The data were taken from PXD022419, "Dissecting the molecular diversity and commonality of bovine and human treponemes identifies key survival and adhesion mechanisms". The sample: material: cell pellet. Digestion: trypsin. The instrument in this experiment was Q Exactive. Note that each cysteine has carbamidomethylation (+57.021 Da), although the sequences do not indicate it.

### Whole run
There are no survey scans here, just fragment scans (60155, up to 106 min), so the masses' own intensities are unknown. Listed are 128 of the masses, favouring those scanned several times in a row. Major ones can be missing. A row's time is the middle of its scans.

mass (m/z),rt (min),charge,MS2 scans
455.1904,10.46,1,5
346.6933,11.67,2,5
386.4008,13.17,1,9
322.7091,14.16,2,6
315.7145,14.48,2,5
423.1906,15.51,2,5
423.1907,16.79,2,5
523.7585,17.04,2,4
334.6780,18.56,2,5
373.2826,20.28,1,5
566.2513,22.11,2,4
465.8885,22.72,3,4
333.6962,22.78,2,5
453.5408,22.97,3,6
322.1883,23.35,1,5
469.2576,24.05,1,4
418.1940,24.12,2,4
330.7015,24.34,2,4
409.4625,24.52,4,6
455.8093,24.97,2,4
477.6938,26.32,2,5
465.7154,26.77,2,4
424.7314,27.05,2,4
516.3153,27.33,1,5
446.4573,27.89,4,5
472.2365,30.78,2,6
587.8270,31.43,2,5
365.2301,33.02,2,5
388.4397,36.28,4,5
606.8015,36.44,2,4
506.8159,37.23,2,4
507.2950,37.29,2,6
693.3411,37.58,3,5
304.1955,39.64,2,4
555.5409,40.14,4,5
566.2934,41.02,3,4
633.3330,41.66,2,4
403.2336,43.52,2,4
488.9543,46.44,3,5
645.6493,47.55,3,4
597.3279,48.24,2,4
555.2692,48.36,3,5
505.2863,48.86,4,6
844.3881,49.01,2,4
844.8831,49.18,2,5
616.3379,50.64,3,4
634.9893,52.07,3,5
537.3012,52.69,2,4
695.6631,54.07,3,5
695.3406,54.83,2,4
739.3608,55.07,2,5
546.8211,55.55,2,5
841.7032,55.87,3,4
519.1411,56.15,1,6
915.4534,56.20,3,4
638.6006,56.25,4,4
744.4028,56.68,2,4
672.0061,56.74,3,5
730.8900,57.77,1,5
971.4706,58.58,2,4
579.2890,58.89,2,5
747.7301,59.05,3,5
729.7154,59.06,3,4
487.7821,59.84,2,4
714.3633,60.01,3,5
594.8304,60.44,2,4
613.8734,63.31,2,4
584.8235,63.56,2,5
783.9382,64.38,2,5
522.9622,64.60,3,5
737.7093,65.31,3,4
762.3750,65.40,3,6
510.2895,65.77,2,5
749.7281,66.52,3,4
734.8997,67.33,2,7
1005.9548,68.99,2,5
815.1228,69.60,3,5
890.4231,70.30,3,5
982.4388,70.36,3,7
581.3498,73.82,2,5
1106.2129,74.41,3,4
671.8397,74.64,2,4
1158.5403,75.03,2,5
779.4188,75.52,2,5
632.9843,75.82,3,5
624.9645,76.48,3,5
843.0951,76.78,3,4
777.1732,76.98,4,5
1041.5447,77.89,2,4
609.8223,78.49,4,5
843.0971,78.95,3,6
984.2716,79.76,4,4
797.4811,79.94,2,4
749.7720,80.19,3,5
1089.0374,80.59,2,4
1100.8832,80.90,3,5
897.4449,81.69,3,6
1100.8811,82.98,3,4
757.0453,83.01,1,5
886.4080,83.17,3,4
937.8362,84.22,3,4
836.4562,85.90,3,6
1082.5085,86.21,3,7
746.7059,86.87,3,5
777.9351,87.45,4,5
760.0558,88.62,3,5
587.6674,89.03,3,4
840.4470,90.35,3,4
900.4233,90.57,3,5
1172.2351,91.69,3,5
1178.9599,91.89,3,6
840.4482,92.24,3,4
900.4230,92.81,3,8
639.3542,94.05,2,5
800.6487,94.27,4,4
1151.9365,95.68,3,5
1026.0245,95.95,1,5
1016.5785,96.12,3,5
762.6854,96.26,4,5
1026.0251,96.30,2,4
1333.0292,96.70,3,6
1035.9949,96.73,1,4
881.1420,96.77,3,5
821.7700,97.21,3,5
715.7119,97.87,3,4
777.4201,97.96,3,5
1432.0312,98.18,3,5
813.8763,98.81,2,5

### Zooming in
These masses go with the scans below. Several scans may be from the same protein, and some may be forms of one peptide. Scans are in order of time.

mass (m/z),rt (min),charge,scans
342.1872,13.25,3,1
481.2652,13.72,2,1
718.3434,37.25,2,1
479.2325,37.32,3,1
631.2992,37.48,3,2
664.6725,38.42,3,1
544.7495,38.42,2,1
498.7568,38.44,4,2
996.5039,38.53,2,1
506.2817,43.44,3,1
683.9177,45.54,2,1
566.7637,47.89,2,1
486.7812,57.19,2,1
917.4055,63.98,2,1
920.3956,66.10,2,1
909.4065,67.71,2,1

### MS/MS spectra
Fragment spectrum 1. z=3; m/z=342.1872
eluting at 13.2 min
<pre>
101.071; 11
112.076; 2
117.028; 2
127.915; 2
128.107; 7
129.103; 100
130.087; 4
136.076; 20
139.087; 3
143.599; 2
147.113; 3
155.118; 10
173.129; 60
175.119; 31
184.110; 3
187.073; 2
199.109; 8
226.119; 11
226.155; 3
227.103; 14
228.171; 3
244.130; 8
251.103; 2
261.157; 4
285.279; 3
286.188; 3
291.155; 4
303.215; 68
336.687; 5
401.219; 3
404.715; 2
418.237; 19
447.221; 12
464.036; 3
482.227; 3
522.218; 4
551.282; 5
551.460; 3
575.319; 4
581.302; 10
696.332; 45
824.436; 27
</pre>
Match: TVKDYDKR (very high)
From: Uncharacterized protein (TPHV1_360002, A0A0B7GUX9, Treponema phagedenis)
Assignments: imm(Y) at 136.076 | y2-NH3++ at 143.599 | a2 at 173.129 | y1 at 175.119 | int VK at 228.171 | int KD at 244.130 | y2-NH3 at 286.188 | y4++ at 291.155 | y2 at 303.215 | y3-NH3 at 401.219 | y3 at 418.237 | int KDYD at 522.218 | y4 at 581.302 | y5 at 696.332 | y6 at 824.436

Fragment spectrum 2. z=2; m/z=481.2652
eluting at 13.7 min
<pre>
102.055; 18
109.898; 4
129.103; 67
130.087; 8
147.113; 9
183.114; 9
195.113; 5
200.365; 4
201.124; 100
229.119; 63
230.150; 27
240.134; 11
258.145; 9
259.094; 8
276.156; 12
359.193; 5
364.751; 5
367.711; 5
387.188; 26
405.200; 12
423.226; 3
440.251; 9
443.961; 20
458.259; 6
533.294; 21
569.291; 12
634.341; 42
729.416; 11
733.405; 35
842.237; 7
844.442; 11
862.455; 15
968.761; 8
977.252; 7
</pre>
Match: VEVTKEEK (very high)
From: Selenium metabolism protein YedF (yedF, A0A0B7GUF4, Treponema phagedenis)
Assignments: imm(E) at 102.055 | y1-H2O at 129.103 | y1-NH3 at 130.087 | y1 at 147.113 | a2 at 201.124 | b2 at 229.119 | int TK at 230.150 | y2-H2O at 258.145 | int EE at 259.094 | y2 at 276.156 | int TKE at 359.193 | y3-H2O at 387.188 | y3 at 405.200 | int EVTK at 458.259 | y4 at 533.294 | y5 at 634.341 | y6 at 733.405 | y7-H2O at 844.442 | y7 at 862.455

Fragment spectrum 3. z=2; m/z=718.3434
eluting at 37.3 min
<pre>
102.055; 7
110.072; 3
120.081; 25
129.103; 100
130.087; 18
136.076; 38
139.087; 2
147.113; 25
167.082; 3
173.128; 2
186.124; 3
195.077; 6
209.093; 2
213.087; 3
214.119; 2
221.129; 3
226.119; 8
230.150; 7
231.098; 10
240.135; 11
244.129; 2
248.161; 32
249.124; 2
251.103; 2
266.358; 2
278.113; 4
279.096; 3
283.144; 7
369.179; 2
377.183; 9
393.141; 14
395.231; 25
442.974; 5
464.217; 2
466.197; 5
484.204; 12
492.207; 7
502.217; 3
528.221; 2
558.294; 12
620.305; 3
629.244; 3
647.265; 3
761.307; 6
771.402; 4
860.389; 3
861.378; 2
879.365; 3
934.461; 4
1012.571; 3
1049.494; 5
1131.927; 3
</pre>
Match: EEKDYNVYFTK (very high)
From: Selenium metabolism protein YedF (yedF, A0A0B7GUF4, Treponema phagedenis)
Assignments: a1 at 102.055 | imm(F) at 120.081 | y1-H2O at 129.103 | y1-NH3 at 130.087 | imm(Y) at 136.076 | y1 at 147.113 | int NV-CO at 186.124 | int NV at 214.119 | int FT-CO at 221.129 | y2-H2O at 230.150 | a2 at 231.098 | int KD at 244.129 | y2 at 248.161 | int FT at 249.124 | int DY-CO at 251.103 | int YN at 278.113 | int DY at 279.096 | b3-H2O at 369.179 | int YNV at 377.183 | int DYN at 393.141 | y3 at 395.231 | b4-H2O at 484.204 | int DYNV at 492.207 | b4 at 502.217 | y4 at 558.294 | b5-H2O at 647.265 | b6-H2O at 761.307 | y6 at 771.402 | b7-H2O at 860.389 | y7 at 934.461 | y8 at 1049.494

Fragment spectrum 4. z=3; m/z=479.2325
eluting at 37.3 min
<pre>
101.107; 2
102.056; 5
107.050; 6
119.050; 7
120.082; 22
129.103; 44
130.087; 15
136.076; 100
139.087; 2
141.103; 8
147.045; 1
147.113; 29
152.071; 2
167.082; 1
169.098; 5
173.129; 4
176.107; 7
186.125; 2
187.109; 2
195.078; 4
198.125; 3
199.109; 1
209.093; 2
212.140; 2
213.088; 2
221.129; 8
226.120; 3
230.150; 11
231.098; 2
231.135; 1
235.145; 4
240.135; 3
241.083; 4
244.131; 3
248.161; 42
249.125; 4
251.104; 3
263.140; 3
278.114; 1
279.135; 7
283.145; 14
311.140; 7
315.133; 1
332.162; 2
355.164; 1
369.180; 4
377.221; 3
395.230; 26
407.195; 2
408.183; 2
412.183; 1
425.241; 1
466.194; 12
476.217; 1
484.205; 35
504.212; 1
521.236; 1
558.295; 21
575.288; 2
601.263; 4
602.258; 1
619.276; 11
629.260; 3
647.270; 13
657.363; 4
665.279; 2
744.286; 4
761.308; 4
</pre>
The same neutral mass as scan 3, in a different charge state and at about the same time. Shared peaks include scan 3's y1, y2, y3 and y4.
Match: EEKDYNVYFTK (very high)
From: Selenium metabolism protein YedF (yedF, A0A0B7GUF4, Treponema phagedenis)
Assignments: imm(K) at 101.107 | a1 at 102.056 | imm(F) at 120.082 | y1-H2O at 129.103 | y1-NH3 at 130.087 | imm(Y) at 136.076 | y1 at 147.113 | int FT-CO at 221.129 | y2-H2O at 230.150 | a2 at 231.098 | y2-NH3 at 231.135 | int VY-CO at 235.145 | b2-H2O at 241.083 | int KD at 244.131 | y2 at 248.161 | int FT at 249.125 | int VY at 263.140 | int YN at 278.114 | int YF-CO at 283.145 | int YF at 311.140 | b3-H2O at 369.180 | y3-H2O at 377.221 | y3 at 395.230 | int KDY at 407.195 | b4-H2O at 484.205 | b8++ at 521.236 | y4 at 558.295 | b5-H2O at 647.270 | y5 at 657.363 | b5 at 665.279 | b6-H2O at 761.308

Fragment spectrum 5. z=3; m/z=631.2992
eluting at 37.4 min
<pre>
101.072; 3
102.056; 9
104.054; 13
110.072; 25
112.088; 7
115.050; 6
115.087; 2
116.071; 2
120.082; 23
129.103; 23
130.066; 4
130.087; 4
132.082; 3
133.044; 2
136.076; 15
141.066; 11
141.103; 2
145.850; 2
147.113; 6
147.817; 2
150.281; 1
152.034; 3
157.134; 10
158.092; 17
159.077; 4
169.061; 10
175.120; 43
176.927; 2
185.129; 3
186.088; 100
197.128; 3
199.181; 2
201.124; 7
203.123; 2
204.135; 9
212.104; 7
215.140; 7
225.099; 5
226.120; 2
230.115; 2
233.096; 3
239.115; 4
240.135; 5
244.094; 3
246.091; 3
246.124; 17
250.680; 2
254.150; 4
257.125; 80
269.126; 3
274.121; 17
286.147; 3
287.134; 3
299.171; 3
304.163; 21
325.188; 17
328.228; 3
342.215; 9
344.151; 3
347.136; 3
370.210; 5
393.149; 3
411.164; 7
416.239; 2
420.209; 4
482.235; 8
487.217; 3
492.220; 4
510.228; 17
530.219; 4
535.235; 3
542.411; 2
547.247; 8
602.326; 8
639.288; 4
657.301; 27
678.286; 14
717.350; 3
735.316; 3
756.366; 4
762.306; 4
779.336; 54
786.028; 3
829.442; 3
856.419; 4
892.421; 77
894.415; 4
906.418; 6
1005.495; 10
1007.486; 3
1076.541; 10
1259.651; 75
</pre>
Match: HSADVFVVMGGEKDSEGK (high)
From: Uncharacterized protein (TPHV1_360002, A0A0B7GUX9, Treponema phagedenis)
Assignments: imm(E) at 102.056 | imm(M) at 104.054 | imm(H) at 110.072 | imm(F) at 120.082 | y1-H2O at 129.103 | y1-NH3 at 130.087 | y1 at 147.113 | y2 at 204.135 | b2 at 225.099 | b4-H2O at 393.149 | b4 at 411.164 | y4 at 420.209 | a5 at 482.235 | b5-H2O at 492.220 | b5 at 510.228 | y5 at 535.235 | b6-H2O at 639.288 | b6 at 657.301 | b7 at 756.366 | y9 at 906.418
Further peaks fit a co-eluting peptide: ANAIITMNEER/2 at m/z 631.32, with y1 at 175.120 | b2 at 186.088 | b3 at 257.125 | y2 at 304.163 | b4 at 370.210 | y4 at 547.247 | y5 at 678.286 | y6 at 779.336 | y7 at 892.421 | y9 at 1076.541

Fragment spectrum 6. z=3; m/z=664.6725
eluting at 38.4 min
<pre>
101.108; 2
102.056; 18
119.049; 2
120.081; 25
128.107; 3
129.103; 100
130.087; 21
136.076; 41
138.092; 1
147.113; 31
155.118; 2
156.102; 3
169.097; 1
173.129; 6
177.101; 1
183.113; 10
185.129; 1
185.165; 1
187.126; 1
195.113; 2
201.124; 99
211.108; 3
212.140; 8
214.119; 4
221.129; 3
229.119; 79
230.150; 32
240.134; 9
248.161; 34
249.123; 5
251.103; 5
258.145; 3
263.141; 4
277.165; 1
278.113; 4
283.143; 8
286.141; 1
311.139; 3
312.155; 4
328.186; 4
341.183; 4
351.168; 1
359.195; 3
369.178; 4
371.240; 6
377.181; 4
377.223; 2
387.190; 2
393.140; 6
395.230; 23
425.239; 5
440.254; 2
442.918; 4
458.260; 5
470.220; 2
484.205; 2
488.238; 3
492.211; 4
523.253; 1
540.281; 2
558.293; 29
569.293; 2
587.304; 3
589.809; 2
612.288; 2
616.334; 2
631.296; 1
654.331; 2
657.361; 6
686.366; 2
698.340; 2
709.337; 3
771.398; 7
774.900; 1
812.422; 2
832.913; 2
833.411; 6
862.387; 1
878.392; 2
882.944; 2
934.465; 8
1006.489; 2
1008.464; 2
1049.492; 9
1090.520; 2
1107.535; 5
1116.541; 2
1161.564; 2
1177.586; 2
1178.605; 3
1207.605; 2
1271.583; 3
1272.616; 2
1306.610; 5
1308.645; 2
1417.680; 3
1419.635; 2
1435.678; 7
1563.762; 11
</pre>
Against scan 4, this peptide measures about 556.32 Da heavier. Recurring here: scan 4's y1, y2, y3, y4 and y5.
Match: VEVTKEEKDYNVYFTK (very high)
From: Selenium metabolism protein YedF (yedF, A0A0B7GUF4, Treponema phagedenis)
Assignments: imm(K) at 101.108 | imm(E) at 102.056 | imm(F) at 120.081 | y1-H2O at 129.103 | y1-NH3 at 130.087 | imm(Y) at 136.076 | y1 at 147.113 | a2 at 201.124 | b2-H2O at 211.108 | int NV at 214.119 | int FT-CO at 221.129 | b2 at 229.119 | y2-H2O at 230.150 | int KE-H2O at 240.134 | y2 at 248.161 | int FT at 249.123 | int KE at 258.145 | int VY at 263.141 | int YN at 278.113 | int YF-CO at 283.143 | int YF at 311.139 | b3 at 328.186 | int TKE-H2O at 341.183 | int TKE at 359.195 | int KEE-H2O at 369.178 | int YNV at 377.181 | y3-H2O at 377.223 | int KEE at 387.190 | int DYN at 393.140 | y3 at 395.230 | int EVTK at 458.260 | int TKEE at 488.238 | int DYNV at 492.211 | y4-H2O at 540.281 | y4 at 558.293 | y5 at 657.361 | b6 at 686.366 | b12-NH3++ at 709.337 | y6 at 771.398 | y13++ at 832.913 | y7 at 934.465 | y8 at 1049.492 | y9 at 1177.586 | y10 at 1306.610 | b12-NH3 at 1417.680 | y11 at 1435.678 | y12 at 1563.762

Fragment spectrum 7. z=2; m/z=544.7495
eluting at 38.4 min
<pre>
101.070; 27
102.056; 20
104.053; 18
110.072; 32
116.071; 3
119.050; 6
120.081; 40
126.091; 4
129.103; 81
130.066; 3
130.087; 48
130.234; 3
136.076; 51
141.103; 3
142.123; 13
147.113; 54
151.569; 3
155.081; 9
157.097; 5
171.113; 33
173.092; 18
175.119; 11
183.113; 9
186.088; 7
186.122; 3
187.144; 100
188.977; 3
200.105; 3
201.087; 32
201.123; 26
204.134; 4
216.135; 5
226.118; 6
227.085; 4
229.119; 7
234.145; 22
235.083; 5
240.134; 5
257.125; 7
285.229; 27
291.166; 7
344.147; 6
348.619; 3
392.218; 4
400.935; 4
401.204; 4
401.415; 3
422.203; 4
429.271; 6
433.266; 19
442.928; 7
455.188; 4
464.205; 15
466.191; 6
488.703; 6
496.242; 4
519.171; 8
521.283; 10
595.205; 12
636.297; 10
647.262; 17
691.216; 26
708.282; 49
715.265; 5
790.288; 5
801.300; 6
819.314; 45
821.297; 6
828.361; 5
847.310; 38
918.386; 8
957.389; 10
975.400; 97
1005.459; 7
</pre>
Match: LGVGDEDFSK with a sodium ion in place of a proton (+21.982 Da) (unlocalised) (high)
From: Selenium metabolism protein YedF (yedF, A0A0B7GUF4, Treponema phagedenis)
Assignments: imm(F) at 120.081 | y1-H2O at 129.103 | y1-NH3 at 130.087 | y1 at 147.113 | b2 at 171.113 | y2-H2O at 216.135 | y2 at 234.145 | y4 at 496.242 | y5 at 647.262 | b7 at 708.282 | y7-H2O at 801.300 | y7 at 819.314 | y8 at 918.386 | y9-H2O at 957.389 | y9 at 975.400

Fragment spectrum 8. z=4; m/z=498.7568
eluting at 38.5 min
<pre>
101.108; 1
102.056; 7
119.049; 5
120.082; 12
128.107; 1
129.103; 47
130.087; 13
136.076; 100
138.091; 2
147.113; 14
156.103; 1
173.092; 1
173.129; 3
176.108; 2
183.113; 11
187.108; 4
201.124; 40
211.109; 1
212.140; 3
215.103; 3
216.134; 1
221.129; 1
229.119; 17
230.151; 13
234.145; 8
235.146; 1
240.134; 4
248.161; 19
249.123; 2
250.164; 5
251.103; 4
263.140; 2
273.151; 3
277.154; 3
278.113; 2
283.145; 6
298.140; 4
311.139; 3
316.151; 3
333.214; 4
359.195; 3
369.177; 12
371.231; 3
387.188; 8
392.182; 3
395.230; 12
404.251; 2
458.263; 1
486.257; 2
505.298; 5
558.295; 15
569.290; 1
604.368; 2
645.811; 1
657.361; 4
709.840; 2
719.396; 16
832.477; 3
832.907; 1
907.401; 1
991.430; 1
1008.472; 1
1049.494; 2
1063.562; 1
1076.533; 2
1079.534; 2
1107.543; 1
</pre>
Same neutral mass as scan 6, in a different charge state and at about the same time. Shared peaks include scan 6's b2, y1, y2, y3, y4, y5, y8 and y13++.
Match: VEVTKEEKDYNVYFTK (very high)
From: Selenium metabolism protein YedF (yedF, A0A0B7GUF4, Treponema phagedenis)
Assignments: imm(K) at 101.108 | imm(E) at 102.056 | imm(F) at 120.082 | y1-H2O at 129.103 | y1-NH3 at 130.087 | imm(Y) at 136.076 | y1 at 147.113 | a2 at 201.124 | b2-H2O at 211.109 | int FT-CO at 221.129 | b2 at 229.119 | y2-H2O at 230.151 | int VY-CO at 235.146 | y2 at 248.161 | int FT at 249.123 | int VY at 263.140 | int YN at 278.113 | int YF-CO at 283.145 | int YF at 311.139 | int TKE at 359.195 | int KEE-H2O at 369.177 | int KEE at 387.188 | y3 at 395.230 | int EVTK at 458.263 | y4 at 558.295 | y5 at 657.361 | y13++ at 832.907 | y8 at 1049.494
Further peaks fit a co-eluting peptide: YLDVTAVSK/2 at m/z 498.28, with y2 at 234.145 | b2 at 277.154 | y3 at 333.214 | b3 at 392.182 | y4 at 404.251 | y5 at 505.298 | y6 at 604.368 | y7 at 719.396 | y8 at 832.477

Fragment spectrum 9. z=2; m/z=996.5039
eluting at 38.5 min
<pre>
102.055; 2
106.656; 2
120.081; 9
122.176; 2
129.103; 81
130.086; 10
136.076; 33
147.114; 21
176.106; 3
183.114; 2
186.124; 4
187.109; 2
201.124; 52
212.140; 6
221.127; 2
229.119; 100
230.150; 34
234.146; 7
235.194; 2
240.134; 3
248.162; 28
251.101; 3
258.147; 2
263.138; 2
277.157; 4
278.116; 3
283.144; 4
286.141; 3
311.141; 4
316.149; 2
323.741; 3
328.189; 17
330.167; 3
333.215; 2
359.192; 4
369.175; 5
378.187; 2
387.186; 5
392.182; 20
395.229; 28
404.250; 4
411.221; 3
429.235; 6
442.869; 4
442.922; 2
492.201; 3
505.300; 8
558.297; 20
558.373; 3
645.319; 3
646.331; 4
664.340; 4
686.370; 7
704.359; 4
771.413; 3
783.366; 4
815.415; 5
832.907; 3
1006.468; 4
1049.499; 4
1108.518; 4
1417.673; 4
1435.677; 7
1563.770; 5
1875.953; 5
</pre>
Same neutral mass as scan 6, at another charge and at about the same time. Recurring here: that scan's y2, y3, y4, y6, y8, y11, y12 and y13++.
Match: VEVTKEEKDYNVYFTK (very high)
From: Selenium metabolism protein YedF (yedF, A0A0B7GUF4, Treponema phagedenis)
Assignments: imm(E) at 102.055 | imm(F) at 120.081 | y1-H2O at 129.103 | y1-NH3 at 130.086 | imm(Y) at 136.076 | y1 at 147.114 | a2 at 201.124 | b2 at 229.119 | y2-H2O at 230.150 | int KE-H2O at 240.134 | y2 at 248.162 | int KE at 258.147 | int VY at 263.138 | int YN at 278.116 | int YF-CO at 283.144 | int YF at 311.141 | b3 at 328.189 | int EVT at 330.167 | int TKE at 359.192 | int KEE-H2O at 369.175 | int KEE at 387.186 | y3 at 395.229 | b4-H2O at 411.221 | b4 at 429.235 | y4 at 558.297 | y10-NH3++ at 645.319 | b6 at 686.370 | y6 at 771.413 | b7 at 815.415 | y13++ at 832.907 | y8 at 1049.499 | b12-NH3 at 1417.673 | y11 at 1435.677 | y12 at 1563.770

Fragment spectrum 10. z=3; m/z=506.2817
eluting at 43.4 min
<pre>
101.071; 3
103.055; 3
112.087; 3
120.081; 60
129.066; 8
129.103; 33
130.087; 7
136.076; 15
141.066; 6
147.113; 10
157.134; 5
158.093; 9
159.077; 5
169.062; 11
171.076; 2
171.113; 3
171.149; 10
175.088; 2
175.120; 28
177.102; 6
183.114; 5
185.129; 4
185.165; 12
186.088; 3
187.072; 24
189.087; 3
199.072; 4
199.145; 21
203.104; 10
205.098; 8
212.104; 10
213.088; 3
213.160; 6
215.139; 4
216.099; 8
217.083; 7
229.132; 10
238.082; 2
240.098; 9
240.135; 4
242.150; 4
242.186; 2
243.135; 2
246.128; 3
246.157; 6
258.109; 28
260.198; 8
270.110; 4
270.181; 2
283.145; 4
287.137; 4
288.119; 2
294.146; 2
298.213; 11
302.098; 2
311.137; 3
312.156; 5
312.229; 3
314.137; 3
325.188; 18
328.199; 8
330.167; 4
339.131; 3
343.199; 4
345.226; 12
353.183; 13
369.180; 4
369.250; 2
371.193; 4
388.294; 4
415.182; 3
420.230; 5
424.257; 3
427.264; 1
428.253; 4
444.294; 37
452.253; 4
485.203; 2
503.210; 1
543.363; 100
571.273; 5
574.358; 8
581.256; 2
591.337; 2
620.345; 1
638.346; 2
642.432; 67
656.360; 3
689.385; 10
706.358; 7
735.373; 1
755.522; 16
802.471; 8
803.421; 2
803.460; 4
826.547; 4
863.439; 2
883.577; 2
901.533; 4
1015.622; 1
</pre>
Match: TNASELVLDGEKLK (high)
From: Uncharacterized protein (TPHV1_360002, A0A0B7GUX9, Treponema phagedenis)
Assignments: y1-H2O at 129.103 | y1-NH3 at 130.087 | y1 at 147.113 | b2-NH3 at 199.072 | b2 at 216.099 | y2-H2O at 242.186 | y2 at 260.198 | b3-NH3 at 270.110 | b3 at 287.137 | y3 at 388.294 | b5-H2O at 485.203 | b5 at 503.210 | y5 at 574.358 | y6 at 689.385 | y7 at 802.471 | y8 at 901.533
Further peaks fit a co-eluting peptide: EGALVVVVAR/2 at m/z 506.81, with y1 at 175.120 | b2 at 187.072 | y2 at 246.157 | b3 at 258.109 | y3 at 345.226 | b4 at 371.193 | y4 at 444.294 | y5 at 543.363 | y6 at 642.432 | y7 at 755.522 | y9 at 883.577

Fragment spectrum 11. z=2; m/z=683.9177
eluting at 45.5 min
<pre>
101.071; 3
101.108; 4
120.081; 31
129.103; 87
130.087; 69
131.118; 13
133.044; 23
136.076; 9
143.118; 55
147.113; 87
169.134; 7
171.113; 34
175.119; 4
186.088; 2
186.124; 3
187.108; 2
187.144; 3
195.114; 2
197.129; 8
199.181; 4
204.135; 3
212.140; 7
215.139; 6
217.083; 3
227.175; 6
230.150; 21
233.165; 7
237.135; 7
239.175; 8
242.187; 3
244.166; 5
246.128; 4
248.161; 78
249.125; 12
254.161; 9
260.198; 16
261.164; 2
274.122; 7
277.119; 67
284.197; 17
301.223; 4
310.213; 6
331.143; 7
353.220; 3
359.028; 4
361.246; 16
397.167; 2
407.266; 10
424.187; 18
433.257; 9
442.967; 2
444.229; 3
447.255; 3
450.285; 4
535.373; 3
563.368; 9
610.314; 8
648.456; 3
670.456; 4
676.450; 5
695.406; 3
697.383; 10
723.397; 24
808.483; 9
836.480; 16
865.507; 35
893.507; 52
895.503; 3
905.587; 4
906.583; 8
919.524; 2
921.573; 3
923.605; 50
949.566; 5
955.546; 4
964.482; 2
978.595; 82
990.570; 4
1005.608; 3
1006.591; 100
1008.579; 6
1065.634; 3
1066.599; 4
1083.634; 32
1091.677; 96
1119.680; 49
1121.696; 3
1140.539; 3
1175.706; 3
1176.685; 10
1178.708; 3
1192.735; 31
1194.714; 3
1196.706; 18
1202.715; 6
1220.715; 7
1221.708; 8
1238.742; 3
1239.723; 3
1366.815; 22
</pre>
Match: GLLCPRPVILTK (very high)
From: Selenium metabolism protein YedF (yedF, A0A0B7GUF4, Treponema phagedenis)
Assignments: imm(K) at 101.108 | y1-H2O at 129.103 | y1-NH3 at 130.087 | imm(C(cam)) at 133.044 | a2 at 143.118 | y1 at 147.113 | int PV-CO at 169.134 | b2 at 171.113 | int LT-CO at 187.144 | int PV at 197.129 | int LL-CO at 199.181 | int LT at 215.139 | int LL at 227.175 | y2-H2O at 230.150 | int LC-CO at 246.128 | y2 at 248.161 | int PR at 254.161 | int LC at 274.122 | b3 at 284.197 | int PVI at 310.213 | y3 at 361.246 | b4 at 444.229 | b8++ at 447.255 | int PRPV at 450.285 | int PRPVI at 563.368 | y6 at 670.456 | int PRPVIL at 676.450 | b6 at 697.383 | a8 at 865.507 | b8 at 893.507 | y8-H2O at 905.587 | y8-NH3 at 906.583 | y8 at 923.605 | a9 at 978.595 | b9 at 1006.591 | y9-H2O at 1065.634 | y9-NH3 at 1066.599 | y9 at 1083.634 | a10 at 1091.677 | b10 at 1119.680 | y10-H2O at 1178.708 | y10 at 1196.706 | b11-H2O at 1202.715 | b11 at 1220.715 | b11 13C at 1221.708

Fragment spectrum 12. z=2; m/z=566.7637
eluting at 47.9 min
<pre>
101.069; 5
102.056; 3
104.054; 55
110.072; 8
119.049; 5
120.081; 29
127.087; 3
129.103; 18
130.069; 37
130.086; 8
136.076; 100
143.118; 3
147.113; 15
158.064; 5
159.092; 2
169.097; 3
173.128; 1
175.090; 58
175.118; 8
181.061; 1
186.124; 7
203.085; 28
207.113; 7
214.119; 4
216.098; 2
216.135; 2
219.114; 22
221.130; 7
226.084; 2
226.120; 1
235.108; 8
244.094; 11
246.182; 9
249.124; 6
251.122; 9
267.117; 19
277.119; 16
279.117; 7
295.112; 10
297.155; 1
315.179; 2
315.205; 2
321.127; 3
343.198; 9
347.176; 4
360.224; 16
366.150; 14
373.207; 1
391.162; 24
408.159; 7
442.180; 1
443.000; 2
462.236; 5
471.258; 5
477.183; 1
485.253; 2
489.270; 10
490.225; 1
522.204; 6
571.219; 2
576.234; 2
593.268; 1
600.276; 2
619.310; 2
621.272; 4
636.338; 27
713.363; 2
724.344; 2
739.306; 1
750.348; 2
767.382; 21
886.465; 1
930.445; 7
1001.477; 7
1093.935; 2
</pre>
Match: MAYMFENVK (very high)
From: Uncharacterized protein (TPHV1_360002, A0A0B7GUX9, Treponema phagedenis)
Assignments: imm(E) at 102.056 | imm(M) at 104.054 | imm(F) at 120.081 | y1-H2O at 129.103 | y1-NH3 at 130.086 | imm(Y) at 136.076 | y1 at 147.113 | a2 at 175.090 | int NV-CO at 186.124 | b2 at 203.085 | int AY-CO at 207.113 | int NV at 214.119 | int EN-CO at 216.098 | int EN-H2O at 226.084 | int AY at 235.108 | int EN at 244.094 | y2 at 246.182 | int FE-CO at 249.124 | int MF-CO at 251.122 | int YM-CO at 267.117 | int FE at 277.119 | int MF at 279.117 | int YM at 295.112 | y3-NH3 at 343.198 | y3 at 360.224 | b3 at 366.150 | int FEN at 391.162 | int MFE at 408.159 | int YMF at 442.180 | y4-H2O at 471.258 | y4 at 489.270 | int MFEN at 522.204 | y5-NH3 at 619.310 | y5 at 636.338 | y6-NH3 at 750.348 | y6 at 767.382 | y7 at 930.445 | y8 at 1001.477

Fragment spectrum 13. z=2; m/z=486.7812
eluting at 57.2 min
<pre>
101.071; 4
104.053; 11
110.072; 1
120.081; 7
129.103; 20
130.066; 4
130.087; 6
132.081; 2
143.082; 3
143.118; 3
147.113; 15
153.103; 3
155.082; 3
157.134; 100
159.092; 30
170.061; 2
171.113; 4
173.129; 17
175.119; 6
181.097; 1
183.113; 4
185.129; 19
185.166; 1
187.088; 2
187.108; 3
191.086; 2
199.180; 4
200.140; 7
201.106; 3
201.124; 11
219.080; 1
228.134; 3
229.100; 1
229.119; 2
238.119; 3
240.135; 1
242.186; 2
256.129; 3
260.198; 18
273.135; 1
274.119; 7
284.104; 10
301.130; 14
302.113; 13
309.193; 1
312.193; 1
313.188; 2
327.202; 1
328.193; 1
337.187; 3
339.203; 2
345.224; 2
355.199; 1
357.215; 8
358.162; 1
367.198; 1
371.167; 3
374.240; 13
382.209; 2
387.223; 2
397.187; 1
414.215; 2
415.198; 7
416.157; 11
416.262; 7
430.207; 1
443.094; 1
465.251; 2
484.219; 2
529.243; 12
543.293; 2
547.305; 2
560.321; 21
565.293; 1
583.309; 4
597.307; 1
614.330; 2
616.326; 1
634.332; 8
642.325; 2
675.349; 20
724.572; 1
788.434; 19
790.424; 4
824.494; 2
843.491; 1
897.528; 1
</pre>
Match: AILDWNLK (very high)
From: Uncharacterized protein (TPHV1_360002, A0A0B7GUX9, Treponema phagedenis)
Assignments: y1-H2O at 129.103 | y1-NH3 at 130.087 | y1 at 147.113 | a2 at 157.134 | imm(W) at 159.092 | b2 at 185.129 | int NL-CO at 200.140 | int LD-CO at 201.124 | int NL at 228.134 | int LD at 229.119 | y2-H2O at 242.186 | y2 at 260.198 | int WN-CO at 273.135 | int DW-CO at 274.119 | int WN at 301.130 | int DW at 302.113 | y3-NH3 at 357.215 | y3 at 374.240 | int WNL at 414.215 | int LDW at 415.198 | int DWN at 416.157 | int LDWN at 529.243 | y4-NH3 at 543.293 | y4 at 560.321 | y5 at 675.349 | y6 at 788.434
Further peaks fit a co-eluting peptide: LGANAMLGVSMAVAR/3 at m/z 487.60, with b2 at 171.113 | y1 at 175.119 | y3 at 345.224 | y4 at 416.262 | y5 at 547.305 | y6 at 634.332 | y8 at 790.424

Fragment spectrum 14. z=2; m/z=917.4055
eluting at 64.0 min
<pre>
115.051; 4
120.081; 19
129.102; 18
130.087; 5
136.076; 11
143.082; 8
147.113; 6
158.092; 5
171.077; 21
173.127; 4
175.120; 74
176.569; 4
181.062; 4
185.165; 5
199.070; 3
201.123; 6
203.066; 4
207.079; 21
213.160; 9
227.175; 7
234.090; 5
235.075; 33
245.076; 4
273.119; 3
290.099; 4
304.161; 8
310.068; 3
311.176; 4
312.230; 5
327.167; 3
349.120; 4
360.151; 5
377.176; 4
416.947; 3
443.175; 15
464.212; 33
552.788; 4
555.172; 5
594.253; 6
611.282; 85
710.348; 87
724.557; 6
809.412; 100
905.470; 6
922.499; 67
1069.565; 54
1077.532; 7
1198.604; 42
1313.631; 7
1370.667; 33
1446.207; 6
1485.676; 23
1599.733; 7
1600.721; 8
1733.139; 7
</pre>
Match: M[+15.9949]SNDGDEFIVVFSSDR (very high)
From: Selenium metabolism protein YedF (yedF, A0A0B7GUF4, Treponema phagedenis)
Assignments: imm(F) at 120.081 | y1-NH3 at 158.092 | b2-CH4SO at 171.077 | y1 at 175.120 | int IV-CO at 185.165 | int SD at 203.066 | a2 at 207.079 | int IV at 213.160 | b2 at 235.075 | int DE at 245.076 | y2-NH3 at 273.119 | int SSD at 290.099 | int IVV at 312.230 | b3 at 349.120 | y3-NH3 at 360.151 | y3 at 377.176 | y4 at 464.212 | y5-NH3 at 594.253 | y5 at 611.282 | y6 at 710.348 | y7 at 809.412 | y8-NH3 at 905.470 | y8 at 922.499 | y9 at 1069.565 | y10 at 1198.604 | y11 at 1313.631 | y12 at 1370.667 | y13 at 1485.676 | y14 at 1599.733

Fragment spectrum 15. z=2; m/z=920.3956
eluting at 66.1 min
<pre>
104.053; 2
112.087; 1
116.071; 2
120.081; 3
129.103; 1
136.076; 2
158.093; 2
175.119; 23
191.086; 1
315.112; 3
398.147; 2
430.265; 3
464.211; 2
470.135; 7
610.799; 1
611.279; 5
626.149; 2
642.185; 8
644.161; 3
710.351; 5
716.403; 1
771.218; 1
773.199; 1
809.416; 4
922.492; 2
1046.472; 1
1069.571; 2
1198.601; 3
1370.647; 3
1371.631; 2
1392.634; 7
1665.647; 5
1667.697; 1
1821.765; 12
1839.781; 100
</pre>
Relative to scan 14, this peptide measures about 5.98 Da heavier. The peaks in common include that scan's y4, y5, y6, y7, y8, y9, y10 and y12.
Match: MSNDGDEFIVVFSSDR with a sodium ion in place of a proton (+21.982 Da); the site is not settled (high)
From: Selenium metabolism protein YedF (yedF, A0A0B7GUF4, Treponema phagedenis)
Assignments: imm(M) at 104.053 | imm(R-NH3) at 112.087 | imm(F) at 120.081 | y1-NH3 at 158.093 | y1 at 175.119 | a2 at 191.086 | b3-H2O at 315.112 | y4 at 464.211 | b4 at 470.135 | y5 at 611.279 | b6 at 642.185 | y6 at 710.351 | b7 at 771.218 | y7 at 809.416 | y8 at 922.492 | y9 at 1069.571 | y10 at 1198.601 | y12 at 1370.647 | b15 at 1665.647 | precursor at 1839.781

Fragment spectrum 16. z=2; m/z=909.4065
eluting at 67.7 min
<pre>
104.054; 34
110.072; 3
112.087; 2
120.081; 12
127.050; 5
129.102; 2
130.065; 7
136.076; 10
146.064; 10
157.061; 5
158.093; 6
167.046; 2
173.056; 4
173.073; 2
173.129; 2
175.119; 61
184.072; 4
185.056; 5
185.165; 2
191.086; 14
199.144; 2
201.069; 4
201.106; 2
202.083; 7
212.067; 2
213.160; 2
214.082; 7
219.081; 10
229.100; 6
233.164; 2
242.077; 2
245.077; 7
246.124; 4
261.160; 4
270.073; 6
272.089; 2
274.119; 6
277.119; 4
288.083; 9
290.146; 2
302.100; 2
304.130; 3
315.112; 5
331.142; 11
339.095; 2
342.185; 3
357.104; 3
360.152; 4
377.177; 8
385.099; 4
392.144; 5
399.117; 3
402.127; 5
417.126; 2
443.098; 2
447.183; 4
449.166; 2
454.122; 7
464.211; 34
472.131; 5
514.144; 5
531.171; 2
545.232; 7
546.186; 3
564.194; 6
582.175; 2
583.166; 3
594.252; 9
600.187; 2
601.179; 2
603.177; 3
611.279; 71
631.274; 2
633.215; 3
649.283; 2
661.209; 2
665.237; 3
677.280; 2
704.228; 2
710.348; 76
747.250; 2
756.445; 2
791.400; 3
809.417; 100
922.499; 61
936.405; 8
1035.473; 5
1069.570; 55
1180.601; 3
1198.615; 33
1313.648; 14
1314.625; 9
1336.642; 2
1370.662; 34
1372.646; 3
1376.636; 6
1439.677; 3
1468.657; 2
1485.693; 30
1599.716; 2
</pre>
Relative to scan 14, this peptide measures about 16.00 Da lighter. Shared peaks include scan 14's y6, y7, y8, y9, y10, y11, y12 and y13. Shifted by that mass: that scan's b2 to 219.081.
Match: MSNDGDEFIVVFSSDR (very high)
From: Selenium metabolism protein YedF (yedF, A0A0B7GUF4, Treponema phagedenis)
Assignments: imm(M) at 104.054 | imm(R-NH3) at 112.087 | imm(F) at 120.081 | y1-NH3 at 158.093 | int DG at 173.056 | y1 at 175.119 | int SN-H2O at 184.072 | int IV-CO at 185.165 | a2 at 191.086 | int VV at 199.144 | b2-H2O at 201.069 | int SN at 202.083 | int IV at 213.160 | b2 at 219.081 | int FI-CO at 233.164 | int DE at 245.077 | int FI at 261.160 | int EF at 277.119 | int DGD at 288.083 | y2 at 290.146 | int GDE at 302.100 | b3-H2O at 315.112 | y3-NH3 at 360.152 | y3 at 377.177 | int DEF at 392.144 | int NDGD at 402.127 | int DGDE at 417.126 | y4-NH3 at 447.183 | int GDEF at 449.166 | y4 at 464.211 | y5-NH3 at 594.252 | b6-NH3 at 603.177 | y5 at 611.279 | y6 at 710.348 | y7-H2O at 791.400 | y7 at 809.417 | y8 at 922.499 | y9 at 1069.570 | y10-H2O at 1180.601 | y10 at 1198.615 | y11 at 1313.648 | y12 at 1370.662 | y13-NH3 at 1468.657 | y13 at 1485.693

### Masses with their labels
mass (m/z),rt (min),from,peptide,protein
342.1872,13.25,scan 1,TVKDYDKR,Uncharacterized protein (A0A0B7GUX9)
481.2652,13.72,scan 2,VEVTKEEK,yedF
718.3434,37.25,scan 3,EEKDYNVYFTK,yedF
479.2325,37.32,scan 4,EEKDYNVYFTK,yedF
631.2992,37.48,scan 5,HSADVFVVMGGEKDSEGK,Uncharacterized protein (A0A0B7GUX9)
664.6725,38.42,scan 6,VEVTKEEKDYNVYFTK,yedF
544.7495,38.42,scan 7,"LGVGDEDFSK, carrying a sodium ion in place of a proton (+21.982 Da) at an undetermined site",yedF
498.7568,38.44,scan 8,VEVTKEEKDYNVYFTK,yedF
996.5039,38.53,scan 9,VEVTKEEKDYNVYFTK,yedF
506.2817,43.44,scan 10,TNASELVLDGEKLK,Uncharacterized protein (A0A0B7GUX9)
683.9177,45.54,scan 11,GLLCPRPVILTK,yedF
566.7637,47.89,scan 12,MAYMFENVK,Uncharacterized protein (A0A0B7GUX9)
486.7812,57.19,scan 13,AILDWNLK,Uncharacterized protein (A0A0B7GUX9)
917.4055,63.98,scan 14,M[+15.9949]SNDGDEFIVVFSSDR,yedF
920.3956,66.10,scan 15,MSNDGDEFIVVFSSDR with a sodium ion in place of a proton (+21.982 Da); the site is not settled,yedF
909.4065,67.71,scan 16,MSNDGDEFIVVFSSDR,yedF

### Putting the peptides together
- Scans 1, 5, 10, 12 and 13: 5 peptides of Uncharacterized protein (TPHV1_360002, A0A0B7GUX9, Treponema phagedenis). These scans cover residues 60-85, 188-201, 204-211 and 274-282 of its 497 residues.
- Scans 2, 3, 4, 6, 7, 8, 9, 11, 14, 15 and 16: 6 peptides of Selenium metabolism protein YedF (yedF, A0A0B7GUF4, Treponema phagedenis). These scans cover residues 8-19, 54-69 and 80-105 of its 195 residues.